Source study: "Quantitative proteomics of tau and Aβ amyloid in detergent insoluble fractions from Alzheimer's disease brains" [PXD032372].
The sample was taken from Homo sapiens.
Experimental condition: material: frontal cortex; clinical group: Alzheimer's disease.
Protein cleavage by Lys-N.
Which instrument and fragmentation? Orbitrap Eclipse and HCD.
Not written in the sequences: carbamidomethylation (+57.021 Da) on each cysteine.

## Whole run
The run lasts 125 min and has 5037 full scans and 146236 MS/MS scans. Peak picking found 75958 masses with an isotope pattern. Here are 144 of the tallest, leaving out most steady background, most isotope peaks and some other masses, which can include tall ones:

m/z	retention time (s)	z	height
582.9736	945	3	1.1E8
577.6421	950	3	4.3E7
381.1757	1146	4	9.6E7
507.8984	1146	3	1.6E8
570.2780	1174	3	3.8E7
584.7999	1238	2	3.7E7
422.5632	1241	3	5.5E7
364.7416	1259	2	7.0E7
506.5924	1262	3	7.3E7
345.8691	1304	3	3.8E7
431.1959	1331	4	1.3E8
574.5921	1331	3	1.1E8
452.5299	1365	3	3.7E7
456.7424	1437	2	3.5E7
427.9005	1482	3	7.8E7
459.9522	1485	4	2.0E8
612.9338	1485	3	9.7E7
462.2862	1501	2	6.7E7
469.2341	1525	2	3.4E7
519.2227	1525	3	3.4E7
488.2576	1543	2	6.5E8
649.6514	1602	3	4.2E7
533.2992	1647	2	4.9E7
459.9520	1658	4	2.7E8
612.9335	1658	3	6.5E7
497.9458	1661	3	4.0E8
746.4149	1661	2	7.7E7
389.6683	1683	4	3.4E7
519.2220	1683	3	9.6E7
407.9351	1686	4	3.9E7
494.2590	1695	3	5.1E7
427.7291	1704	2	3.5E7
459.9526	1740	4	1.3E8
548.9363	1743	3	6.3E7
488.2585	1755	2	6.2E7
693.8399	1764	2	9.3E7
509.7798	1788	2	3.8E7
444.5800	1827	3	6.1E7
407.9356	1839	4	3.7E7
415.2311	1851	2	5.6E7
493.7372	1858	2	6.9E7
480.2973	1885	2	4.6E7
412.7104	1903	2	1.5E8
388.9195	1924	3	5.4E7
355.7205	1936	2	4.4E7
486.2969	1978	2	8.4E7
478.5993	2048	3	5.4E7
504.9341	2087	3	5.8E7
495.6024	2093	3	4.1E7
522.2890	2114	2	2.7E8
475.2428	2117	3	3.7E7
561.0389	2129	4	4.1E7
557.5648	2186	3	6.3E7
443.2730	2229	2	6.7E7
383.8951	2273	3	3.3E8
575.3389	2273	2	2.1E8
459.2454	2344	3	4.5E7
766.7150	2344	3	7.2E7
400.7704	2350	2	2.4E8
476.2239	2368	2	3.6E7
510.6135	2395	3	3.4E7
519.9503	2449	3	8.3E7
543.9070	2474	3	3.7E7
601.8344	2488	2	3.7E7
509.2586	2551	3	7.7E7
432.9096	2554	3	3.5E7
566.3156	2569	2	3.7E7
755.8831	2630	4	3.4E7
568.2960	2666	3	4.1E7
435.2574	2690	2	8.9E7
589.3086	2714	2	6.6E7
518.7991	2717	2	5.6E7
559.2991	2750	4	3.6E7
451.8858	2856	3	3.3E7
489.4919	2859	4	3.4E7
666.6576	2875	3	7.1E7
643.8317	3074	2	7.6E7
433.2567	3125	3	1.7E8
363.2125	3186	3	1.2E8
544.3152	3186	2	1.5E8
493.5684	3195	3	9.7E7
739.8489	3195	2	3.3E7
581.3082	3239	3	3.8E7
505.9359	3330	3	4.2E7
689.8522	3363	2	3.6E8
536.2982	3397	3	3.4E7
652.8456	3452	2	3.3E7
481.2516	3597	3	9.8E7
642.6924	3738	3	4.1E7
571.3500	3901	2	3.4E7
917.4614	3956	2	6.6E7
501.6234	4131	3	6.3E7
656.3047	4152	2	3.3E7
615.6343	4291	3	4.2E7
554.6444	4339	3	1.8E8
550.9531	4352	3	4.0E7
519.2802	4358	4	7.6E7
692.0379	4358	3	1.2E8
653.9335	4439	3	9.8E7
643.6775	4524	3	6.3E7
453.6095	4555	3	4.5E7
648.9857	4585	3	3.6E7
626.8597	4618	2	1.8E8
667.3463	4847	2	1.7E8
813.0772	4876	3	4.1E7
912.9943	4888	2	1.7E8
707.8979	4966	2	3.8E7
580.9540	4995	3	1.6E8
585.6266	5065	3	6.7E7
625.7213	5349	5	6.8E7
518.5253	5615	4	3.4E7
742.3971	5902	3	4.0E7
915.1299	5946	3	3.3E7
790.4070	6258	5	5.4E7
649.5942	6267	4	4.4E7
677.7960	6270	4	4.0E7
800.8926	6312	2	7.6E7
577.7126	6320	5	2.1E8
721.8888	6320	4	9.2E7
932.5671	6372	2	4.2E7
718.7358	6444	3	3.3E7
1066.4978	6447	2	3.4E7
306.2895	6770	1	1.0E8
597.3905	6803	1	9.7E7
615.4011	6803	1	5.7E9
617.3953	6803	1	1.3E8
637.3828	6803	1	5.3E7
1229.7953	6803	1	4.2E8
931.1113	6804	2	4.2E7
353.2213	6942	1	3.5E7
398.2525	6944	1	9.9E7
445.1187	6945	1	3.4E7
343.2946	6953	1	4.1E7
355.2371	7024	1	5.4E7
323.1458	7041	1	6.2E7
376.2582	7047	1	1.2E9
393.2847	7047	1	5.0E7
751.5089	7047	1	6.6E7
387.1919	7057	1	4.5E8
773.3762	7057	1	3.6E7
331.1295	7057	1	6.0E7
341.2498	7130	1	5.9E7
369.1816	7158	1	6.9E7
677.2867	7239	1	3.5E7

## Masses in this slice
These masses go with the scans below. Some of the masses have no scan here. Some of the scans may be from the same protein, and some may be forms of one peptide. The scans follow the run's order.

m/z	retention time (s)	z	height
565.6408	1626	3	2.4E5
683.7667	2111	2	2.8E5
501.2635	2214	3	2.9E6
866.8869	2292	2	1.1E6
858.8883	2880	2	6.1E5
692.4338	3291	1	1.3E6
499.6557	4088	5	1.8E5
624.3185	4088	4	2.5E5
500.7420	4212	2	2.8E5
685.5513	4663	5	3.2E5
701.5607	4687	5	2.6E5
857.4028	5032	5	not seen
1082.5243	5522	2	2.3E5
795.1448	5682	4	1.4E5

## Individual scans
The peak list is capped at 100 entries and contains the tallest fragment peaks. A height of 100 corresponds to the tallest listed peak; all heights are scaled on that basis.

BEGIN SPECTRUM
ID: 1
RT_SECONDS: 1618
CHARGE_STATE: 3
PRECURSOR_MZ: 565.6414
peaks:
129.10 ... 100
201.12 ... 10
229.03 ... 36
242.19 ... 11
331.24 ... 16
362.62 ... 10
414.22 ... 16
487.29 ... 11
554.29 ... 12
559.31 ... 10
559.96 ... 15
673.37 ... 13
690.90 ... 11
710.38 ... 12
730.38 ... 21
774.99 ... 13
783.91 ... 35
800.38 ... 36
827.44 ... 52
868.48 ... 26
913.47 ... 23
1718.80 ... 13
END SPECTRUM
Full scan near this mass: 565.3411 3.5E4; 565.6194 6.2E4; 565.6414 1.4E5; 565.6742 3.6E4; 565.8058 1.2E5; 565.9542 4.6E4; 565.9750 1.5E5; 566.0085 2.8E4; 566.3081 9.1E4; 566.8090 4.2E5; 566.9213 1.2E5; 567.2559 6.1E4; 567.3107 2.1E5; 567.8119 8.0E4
Annotated peaks: [(673.37, "y6"), (730.38, "y7 +G"), (827.44, "y8 +P"), (414.22, "y8(2+)"), (710.38, "y13(2+)"), (783.91, "y14(2+) +F"), (868.48, "b7"), (559.96, "precursor-NH3(3+)")]
Peptide call: KFARHVEPGNAAIRE - highly likely, 90%

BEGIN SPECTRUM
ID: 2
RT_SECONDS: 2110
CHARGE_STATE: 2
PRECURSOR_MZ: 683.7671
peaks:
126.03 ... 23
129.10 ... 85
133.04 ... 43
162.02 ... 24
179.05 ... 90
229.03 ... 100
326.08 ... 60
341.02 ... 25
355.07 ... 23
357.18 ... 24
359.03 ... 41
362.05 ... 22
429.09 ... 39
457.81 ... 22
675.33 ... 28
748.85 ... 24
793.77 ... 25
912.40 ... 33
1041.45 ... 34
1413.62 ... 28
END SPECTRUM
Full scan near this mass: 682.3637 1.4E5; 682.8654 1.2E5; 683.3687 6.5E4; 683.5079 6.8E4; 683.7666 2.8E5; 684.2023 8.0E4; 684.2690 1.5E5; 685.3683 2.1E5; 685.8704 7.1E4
Annotated peaks: [(179.05, "y1 +C"), (326.08, "y2 +M[+15.9949]"), (912.40, "b8"), (1041.45, "b9 +E"), (133.04, "imm. C(cam)")]
Peptide call: KFYEGTADEM[+15.9949]C - highly likely, 90%

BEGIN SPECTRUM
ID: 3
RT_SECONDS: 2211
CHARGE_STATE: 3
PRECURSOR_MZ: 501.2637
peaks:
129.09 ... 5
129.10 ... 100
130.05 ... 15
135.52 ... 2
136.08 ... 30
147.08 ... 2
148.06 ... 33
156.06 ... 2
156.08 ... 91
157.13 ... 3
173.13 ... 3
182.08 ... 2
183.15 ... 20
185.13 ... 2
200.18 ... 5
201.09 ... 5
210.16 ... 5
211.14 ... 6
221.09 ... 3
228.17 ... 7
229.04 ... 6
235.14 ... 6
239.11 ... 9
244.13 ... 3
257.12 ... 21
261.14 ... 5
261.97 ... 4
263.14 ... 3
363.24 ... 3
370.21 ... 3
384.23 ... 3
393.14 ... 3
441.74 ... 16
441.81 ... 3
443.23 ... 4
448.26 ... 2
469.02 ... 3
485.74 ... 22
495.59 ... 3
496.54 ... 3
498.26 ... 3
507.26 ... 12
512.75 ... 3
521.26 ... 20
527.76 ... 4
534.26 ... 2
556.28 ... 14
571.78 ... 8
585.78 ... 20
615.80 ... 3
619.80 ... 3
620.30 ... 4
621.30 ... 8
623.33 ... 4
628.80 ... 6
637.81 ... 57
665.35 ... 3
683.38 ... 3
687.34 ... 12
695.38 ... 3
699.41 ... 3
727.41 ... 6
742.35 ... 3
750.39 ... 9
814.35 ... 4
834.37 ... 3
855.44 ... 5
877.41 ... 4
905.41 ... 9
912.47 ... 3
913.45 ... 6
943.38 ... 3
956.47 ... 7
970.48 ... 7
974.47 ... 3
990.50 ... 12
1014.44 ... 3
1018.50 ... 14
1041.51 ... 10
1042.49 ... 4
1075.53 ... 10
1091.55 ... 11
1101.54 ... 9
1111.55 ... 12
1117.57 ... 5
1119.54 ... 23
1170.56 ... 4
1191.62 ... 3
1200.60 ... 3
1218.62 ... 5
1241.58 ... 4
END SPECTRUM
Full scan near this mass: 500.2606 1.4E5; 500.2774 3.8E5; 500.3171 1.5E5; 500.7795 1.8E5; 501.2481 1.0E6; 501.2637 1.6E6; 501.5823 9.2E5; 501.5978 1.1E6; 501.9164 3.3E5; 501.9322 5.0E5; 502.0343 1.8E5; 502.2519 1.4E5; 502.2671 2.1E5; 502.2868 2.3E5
Annotated peaks: [(156.08, "y1 +H"), (257.12, "y2 +T"), (370.21, "y3 +L"), (498.26, "y5 +GA"), (384.23, "y7(2+) +RI"), (441.74, "y8(2+) +D"), (527.76, "y10(2+) +GD"), (1111.55, "y11 +G"), (556.28, "y11(2+)"), (637.81, "y12(2+) +Y"), (687.34, "y13(2+) +V"), (228.17, "b2 +KV"), (448.26, "b4 +YG"), (620.30, "b6 +GD"), (623.33, "b12(2+)"), (239.11, "y2-H2O"), (628.80, "y12-H2O(2+)"), (210.16, "b2-H2O"), (211.14, "b2-NH3"), (665.35, "b13-NH3(2+)"), (200.18, "a2"), (363.24, "a3"), (495.59, "precursor-NH3(3+)"), (393.14, "int(YGGD)"), (136.08, "imm. Y")]
Peptide call: KVYGGDDRIGALTH - almost certain, 99%

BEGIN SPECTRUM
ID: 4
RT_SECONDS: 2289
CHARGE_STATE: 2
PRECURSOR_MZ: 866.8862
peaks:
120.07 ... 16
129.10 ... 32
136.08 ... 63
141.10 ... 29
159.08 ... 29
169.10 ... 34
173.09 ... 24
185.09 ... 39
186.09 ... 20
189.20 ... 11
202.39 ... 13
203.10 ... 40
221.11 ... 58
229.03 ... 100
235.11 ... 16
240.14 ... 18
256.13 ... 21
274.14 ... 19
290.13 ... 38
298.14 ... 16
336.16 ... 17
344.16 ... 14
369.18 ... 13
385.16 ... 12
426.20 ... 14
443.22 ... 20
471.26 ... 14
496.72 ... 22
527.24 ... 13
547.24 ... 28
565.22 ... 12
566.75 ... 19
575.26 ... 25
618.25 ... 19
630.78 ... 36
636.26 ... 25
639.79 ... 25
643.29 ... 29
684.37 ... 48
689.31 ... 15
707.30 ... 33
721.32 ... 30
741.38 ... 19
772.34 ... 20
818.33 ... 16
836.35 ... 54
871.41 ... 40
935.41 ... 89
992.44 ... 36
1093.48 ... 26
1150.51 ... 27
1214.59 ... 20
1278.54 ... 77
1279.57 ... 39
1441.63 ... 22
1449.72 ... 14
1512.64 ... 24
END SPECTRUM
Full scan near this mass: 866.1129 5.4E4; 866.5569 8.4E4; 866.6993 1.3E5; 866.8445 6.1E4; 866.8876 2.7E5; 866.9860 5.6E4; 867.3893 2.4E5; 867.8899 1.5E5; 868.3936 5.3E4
Annotated peaks: [(120.07, "y1 +T"), (221.11, "y2 +T"), (565.22, "b5"), (636.26, "b6 +A"), (707.30, "b7 +A"), (836.35, "b8 +E"), (935.41, "b9 +V"), (992.44, "b10 +G"), (496.72, "b10(2+)"), (1093.48, "b11 +T"), (547.24, "b11(2+)"), (1150.51, "b12 +G"), (1278.54, "b13 +Q"), (639.79, "b13(2+)"), (1441.63, "b14 +Y"), (721.32, "b14(2+)"), (1512.64, "b15 +A"), (203.10, "y2-H2O"), (274.14, "y3-H2O"), (618.25, "b6-H2O"), (689.31, "b7-H2O"), (772.34, "b8-CH4SO"), (818.33, "b8-H2O"), (871.41, "b9-CH4SO"), (566.75, "b12-H2O(2+)"), (630.78, "b13-H2O(2+)"), (159.08, "int(SA)"), (173.09, "int(AT)"), (186.09, "int(GQ)"), (235.11, "int(YA)"), (336.16, "int(YAT)"), (344.16, "int(GTGQ)"), (136.08, "imm. Y")]
Peptide call: KDSM[+15.9949]SAAEVGTGQYATT - almost certain, 99%

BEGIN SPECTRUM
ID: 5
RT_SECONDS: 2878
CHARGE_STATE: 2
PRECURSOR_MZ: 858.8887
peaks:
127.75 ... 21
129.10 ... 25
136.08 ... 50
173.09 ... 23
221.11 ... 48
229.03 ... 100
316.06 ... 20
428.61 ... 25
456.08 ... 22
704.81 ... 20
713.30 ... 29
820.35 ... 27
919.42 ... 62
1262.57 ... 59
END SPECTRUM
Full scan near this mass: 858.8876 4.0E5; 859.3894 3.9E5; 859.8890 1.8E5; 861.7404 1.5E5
Against scan 4, the neutral mass is about 16.00 Da lighter. Shared peaks include that scan's y2. Moved by the same mass: scan 4's b8 to 820.35, b9 to 919.42, b13 to 1262.57.
Annotated peaks: [(221.11, "y2 +TT"), (820.35, "b8"), (919.42, "b9 +V"), (1262.57, "b13"), (704.81, "b14-NH3(2+)"), (173.09, "int(AT)"), (136.08, "imm. Y")]
Peptide call: KDSMSAAEVGTGQYATT - highly likely, 90%

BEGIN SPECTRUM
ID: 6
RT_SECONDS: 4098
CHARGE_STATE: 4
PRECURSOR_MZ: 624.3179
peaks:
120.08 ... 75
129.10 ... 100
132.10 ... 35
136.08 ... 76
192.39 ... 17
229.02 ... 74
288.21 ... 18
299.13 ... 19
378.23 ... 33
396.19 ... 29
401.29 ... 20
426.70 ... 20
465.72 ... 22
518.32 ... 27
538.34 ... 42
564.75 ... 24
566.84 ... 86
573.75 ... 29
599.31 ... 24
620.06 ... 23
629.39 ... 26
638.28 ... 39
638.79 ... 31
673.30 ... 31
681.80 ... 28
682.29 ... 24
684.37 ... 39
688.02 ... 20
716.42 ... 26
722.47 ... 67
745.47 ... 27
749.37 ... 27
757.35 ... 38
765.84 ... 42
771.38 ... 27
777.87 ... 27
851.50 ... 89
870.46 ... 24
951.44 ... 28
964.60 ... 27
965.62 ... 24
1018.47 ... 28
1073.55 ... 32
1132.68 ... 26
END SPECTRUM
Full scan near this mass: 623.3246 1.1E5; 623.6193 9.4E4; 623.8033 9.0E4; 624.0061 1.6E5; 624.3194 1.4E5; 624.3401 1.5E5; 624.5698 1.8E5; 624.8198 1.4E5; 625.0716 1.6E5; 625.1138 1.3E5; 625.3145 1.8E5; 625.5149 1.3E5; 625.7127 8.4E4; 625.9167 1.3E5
Annotated peaks: [(288.21, "y2 +LR"), (401.29, "y3 +L"), (538.34, "y4 +H"), (722.47, "y6 +AI"), (851.50, "y7 +E"), (964.60, "y8 +I"), (518.32, "y9(2+) +A"), (1132.68, "y10 +P"), (566.84, "y10(2+)"), (378.23, "y10(3+)"), (465.72, "b9(2+)"), (573.75, "b11(2+) +SE"), (638.28, "b12(2+) +E"), (681.80, "b13(2+) +S"), (765.84, "b15(2+) +PA"), (564.75, "b11-H2O(2+)"), (620.06, "precursor-NH3(4+)")]
Peptide call: KDERGSAADSEESPAIEAIHLLR - almost certain, 99%

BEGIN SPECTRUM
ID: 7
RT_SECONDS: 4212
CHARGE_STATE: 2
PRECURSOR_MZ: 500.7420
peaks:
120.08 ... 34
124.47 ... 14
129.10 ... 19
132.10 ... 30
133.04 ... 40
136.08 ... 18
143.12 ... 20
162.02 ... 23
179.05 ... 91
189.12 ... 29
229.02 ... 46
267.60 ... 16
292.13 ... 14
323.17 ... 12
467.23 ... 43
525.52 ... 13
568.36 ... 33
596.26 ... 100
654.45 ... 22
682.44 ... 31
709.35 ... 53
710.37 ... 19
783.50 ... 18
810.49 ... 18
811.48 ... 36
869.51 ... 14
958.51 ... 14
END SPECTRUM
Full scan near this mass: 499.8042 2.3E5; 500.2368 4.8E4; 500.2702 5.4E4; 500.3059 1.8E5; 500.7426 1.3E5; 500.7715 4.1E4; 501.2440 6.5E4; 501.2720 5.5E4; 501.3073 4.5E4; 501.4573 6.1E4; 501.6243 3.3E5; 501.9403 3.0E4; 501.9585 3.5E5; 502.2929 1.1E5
Annotated peaks: [(179.05, "y1 +C"), (292.13, "y2 +L"), (467.23, "b4"), (596.26, "b5 +E"), (709.35, "b6 +I"), (133.04, "imm. C(cam)")]
Peptide call: [+42.0106]-STVHEILC - almost certain, 99%

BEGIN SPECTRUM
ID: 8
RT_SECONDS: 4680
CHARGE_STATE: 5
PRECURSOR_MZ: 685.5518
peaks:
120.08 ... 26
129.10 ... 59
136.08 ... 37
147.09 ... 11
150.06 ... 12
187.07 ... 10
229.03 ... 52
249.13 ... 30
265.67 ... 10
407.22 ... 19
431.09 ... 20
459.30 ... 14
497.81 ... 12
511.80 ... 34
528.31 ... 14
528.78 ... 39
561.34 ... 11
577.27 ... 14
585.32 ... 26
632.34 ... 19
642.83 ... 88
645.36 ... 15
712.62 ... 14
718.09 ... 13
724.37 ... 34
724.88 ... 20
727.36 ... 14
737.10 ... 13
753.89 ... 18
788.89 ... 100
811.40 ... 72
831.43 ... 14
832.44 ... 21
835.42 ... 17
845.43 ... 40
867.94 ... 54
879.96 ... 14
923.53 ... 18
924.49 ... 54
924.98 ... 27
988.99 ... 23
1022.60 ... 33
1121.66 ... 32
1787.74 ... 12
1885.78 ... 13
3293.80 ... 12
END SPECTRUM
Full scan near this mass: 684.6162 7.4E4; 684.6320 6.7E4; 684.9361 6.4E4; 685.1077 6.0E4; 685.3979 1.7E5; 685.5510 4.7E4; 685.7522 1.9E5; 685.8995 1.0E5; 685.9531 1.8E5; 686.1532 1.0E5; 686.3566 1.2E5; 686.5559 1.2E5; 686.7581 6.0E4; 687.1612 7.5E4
Annotated peaks: [(459.30, "y4"), (265.67, "y5(2+) +A"), (645.36, "y6 +D"), (632.34, "y11(2+)"), (753.89, "y13(2+) +QD"), (811.40, "y14(2+) +D"), (867.94, "y15(2+) +I"), (924.49, "y16(2+) +L"), (988.99, "y17(2+) +E"), (407.22, "b7(2+)"), (528.78, "b10(2+) +GSV"), (585.32, "b11(2+) +I"), (642.83, "b12(2+) +D"), (724.37, "b13(2+) +Y"), (788.89, "b14(2+) +E"), (845.43, "b15(2+) +L"), (187.07, "int(DA)"), (136.08, "imm. Y")]
Peptide call: KGRRAEDGSVIDYELIDQDARDLYDAGVKR - highly likely, 90%

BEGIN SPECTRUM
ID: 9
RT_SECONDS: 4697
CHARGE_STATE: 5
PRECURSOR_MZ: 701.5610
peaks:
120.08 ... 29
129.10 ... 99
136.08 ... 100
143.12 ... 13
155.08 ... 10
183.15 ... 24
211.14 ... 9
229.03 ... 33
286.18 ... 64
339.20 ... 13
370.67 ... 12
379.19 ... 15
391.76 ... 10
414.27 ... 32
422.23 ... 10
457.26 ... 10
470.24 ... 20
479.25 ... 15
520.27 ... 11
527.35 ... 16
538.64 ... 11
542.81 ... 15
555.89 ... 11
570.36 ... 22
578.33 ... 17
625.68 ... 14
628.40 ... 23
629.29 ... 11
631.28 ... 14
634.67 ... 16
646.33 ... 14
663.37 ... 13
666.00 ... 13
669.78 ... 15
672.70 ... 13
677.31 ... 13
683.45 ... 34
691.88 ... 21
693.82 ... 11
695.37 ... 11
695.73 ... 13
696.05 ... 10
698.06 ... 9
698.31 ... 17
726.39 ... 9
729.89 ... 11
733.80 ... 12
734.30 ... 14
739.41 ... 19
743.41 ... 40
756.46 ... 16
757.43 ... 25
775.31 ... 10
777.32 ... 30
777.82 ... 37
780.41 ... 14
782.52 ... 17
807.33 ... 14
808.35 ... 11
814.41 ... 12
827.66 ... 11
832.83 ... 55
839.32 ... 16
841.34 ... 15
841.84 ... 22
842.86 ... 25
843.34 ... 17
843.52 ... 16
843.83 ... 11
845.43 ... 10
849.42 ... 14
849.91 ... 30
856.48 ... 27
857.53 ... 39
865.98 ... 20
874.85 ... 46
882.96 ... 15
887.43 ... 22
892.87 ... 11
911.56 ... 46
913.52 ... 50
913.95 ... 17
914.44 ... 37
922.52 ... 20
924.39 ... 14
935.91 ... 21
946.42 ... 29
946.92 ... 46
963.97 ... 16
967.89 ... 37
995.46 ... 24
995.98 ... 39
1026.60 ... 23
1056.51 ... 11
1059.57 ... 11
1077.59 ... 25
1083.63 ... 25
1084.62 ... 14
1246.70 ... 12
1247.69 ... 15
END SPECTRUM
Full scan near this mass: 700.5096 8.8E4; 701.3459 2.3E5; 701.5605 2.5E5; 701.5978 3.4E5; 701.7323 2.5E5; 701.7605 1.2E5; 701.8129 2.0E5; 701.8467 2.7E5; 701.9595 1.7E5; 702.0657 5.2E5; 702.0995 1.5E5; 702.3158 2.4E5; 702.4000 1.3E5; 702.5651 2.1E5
Annotated peaks: no ion series assigned
Peptide call: unknown

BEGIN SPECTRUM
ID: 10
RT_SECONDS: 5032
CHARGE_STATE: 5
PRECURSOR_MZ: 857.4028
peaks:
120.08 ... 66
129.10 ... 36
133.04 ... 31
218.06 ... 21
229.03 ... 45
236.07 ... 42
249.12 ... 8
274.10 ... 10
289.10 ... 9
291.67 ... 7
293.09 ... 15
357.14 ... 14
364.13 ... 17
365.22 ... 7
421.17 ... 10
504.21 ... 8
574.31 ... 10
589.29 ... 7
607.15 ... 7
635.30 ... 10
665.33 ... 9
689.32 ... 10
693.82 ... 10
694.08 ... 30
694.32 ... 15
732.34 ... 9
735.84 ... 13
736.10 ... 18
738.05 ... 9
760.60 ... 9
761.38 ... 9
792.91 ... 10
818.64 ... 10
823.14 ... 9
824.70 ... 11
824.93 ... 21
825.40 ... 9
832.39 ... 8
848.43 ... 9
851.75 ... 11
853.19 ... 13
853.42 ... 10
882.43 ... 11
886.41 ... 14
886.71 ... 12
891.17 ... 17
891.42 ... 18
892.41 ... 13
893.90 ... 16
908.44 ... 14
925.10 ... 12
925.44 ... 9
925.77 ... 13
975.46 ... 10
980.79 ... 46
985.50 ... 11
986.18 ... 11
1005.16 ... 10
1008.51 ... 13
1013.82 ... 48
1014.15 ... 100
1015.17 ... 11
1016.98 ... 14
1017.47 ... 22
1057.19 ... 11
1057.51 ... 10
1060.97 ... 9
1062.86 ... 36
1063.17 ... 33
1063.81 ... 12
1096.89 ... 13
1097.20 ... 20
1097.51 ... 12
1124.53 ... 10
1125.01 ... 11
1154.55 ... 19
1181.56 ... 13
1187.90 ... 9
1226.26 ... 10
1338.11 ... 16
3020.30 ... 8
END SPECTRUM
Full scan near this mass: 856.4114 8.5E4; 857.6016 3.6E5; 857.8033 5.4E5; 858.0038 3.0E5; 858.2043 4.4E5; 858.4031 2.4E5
Annotated peaks: [(236.07, "y2 +CG"), (293.09, "y3 +G"), (364.13, "y4 +A"), (1097.51, "y11"), (574.31, "b5"), (732.34, "b13(2+)"), (893.90, "b15(2+) +CY"), (1016.98, "b17(2+) +FV"), (1124.53, "b19(2+) +SK"), (1338.11, "b24(2+)"), (892.41, "b24(3+)"), (980.79, "b27(3+) +PPA"), (1013.82, "b28(3+) +V"), (218.06, "y2-H2O"), (274.10, "int(GSE)"), (289.10, "int(AGC)"), (365.22, "int(PPAV)"), (421.17, "int(FTGD)"), (120.08, "imm. F"), (133.04, "imm. C(cam)"), (1014.15, "b28(3+) 13C"), (1017.47, "b17(2+) 13C")]
Peptide call: KCLATPCHTSGHICYFVSKPGGSEPPAVFTGDTLFVAGCG - highly likely, 90%

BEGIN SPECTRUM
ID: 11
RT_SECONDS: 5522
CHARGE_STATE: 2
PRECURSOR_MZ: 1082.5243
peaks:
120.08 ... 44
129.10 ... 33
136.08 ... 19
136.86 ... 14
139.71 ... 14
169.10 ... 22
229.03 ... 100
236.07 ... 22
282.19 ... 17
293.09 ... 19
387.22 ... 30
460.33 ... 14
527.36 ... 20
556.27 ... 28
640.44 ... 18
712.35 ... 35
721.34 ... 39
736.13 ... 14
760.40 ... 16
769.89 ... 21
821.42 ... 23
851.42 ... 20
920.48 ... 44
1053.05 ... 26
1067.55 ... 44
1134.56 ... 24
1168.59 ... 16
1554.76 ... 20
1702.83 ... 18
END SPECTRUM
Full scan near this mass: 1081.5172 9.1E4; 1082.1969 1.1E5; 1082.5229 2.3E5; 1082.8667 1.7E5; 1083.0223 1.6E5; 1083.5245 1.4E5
Annotated peaks: [(236.07, "y2 +CG"), (293.09, "y3 +G"), (556.27, "b6"), (821.42, "b9 +PPA"), (920.48, "b10 +V"), (1067.55, "b11 +F"), (1168.59, "b12 +T"), (721.34, "b15(2+) +GDT"), (1554.76, "b16 +L"), (851.42, "b17(2+) +F"), (712.35, "b15-H2O(2+)"), (169.10, "int(PA)"), (120.08, "imm. F")]
Peptide call: KPGGSEPPAVFTGDTLFVAGCG - highly likely, 90%

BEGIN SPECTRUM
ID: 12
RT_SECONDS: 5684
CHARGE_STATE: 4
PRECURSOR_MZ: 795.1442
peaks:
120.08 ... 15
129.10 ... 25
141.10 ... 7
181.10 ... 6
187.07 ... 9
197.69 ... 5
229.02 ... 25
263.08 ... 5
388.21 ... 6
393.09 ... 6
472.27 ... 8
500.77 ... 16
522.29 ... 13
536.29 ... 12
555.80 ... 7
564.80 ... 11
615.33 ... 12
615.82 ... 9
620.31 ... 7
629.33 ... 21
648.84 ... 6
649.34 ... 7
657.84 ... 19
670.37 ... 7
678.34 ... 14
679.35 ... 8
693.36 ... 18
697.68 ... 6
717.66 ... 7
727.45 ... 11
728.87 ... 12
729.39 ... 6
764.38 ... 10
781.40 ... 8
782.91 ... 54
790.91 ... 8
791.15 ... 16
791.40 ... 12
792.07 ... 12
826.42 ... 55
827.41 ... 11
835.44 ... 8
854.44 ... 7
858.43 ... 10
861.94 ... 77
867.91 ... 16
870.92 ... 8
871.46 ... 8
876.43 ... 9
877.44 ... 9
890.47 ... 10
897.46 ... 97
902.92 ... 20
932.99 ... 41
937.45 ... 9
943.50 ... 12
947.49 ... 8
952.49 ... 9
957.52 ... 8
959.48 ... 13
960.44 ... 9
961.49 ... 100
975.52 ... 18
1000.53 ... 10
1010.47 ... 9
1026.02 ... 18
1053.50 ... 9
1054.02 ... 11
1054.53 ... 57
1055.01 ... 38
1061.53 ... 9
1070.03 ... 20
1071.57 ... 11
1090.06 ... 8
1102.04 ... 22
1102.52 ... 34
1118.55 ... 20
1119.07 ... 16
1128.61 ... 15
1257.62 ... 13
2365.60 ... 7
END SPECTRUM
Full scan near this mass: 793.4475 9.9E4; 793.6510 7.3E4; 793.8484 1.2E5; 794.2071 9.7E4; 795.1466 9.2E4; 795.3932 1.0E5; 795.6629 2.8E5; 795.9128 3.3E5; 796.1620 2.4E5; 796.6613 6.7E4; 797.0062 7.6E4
Annotated peaks: [(902.92, "y14(2+)"), (959.48, "y15(2+) +L"), (1053.50, "y17(2+) +ST"), (1102.04, "y18(2+) +P"), (678.34, "b6"), (876.43, "b8 +PT"), (975.52, "b9 +V"), (835.44, "y6-H2O"), (870.92, "y14-CH4SO(2+)"), (1070.03, "y18-CH4SO(2+)"), (181.10, "b3-H2O(2+)"), (858.43, "b8-H2O"), (957.52, "b9-H2O"), (120.08, "imm. F"), (877.44, "b8 13C")]
Peptide call: KYSIGEPTVPSTLAEEFTYNPFM[+15.9949]RVRE - about even, 60%

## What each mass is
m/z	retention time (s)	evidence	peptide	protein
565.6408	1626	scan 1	KFARHVEPGNAAIRE	HAGH
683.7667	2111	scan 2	KFYEGTADEM[+15.9949]C	HAGH
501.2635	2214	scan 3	KVYGGDDRIGALTH	HAGH
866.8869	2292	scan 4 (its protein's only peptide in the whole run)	KDSM[+15.9949]SAAEVGTGQYATT	EPB41L3 (or a close relative) (rests on one peptide)
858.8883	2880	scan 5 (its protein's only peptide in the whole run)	KDSMSAAEVGTGQYATT	EPB41L3 (or a close relative) (rests on one peptide)
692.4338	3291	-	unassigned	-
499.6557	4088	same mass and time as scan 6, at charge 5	KDERGSAADSEESPAIEAIHLLR	ALAD
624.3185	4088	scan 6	KDERGSAADSEESPAIEAIHLLR	ALAD
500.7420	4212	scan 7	[+42.0106]-STVHEILC	ANXA2 (or a close relative)
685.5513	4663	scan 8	KGRRAEDGSVIDYELIDQDARDLYDAGVKR	ANXA2
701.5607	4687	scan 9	unassigned	-
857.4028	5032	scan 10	KCLATPCHTSGHICYFVSKPGGSEPPAVFTGDTLFVAGCG	HAGH
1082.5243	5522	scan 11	KPGGSEPPAVFTGDTLFVAGCG	HAGH
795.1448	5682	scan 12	KYSIGEPTVPSTLAEEFTYNPFM[+15.9949]RVRE (uncertain)	HAGH, if the peptide is right

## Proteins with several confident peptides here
- Scans 1, 2, 3, 10 and 11: 5 peptides of Hydroxyacylglutathione hydrolase, mitochondrial (HAGH, Q16775). These scans cover residues 122-135, 151-201 and 229-243 of its 308 residues. Scan 12 may belong here too.
- Scans 7 and 8: 2 peptides of Annexin A2 (ANXA2, P07355). These scans cover residues 2-9 and 176-205 of its 339 residues. 1 of the peptides could also come from a close relative.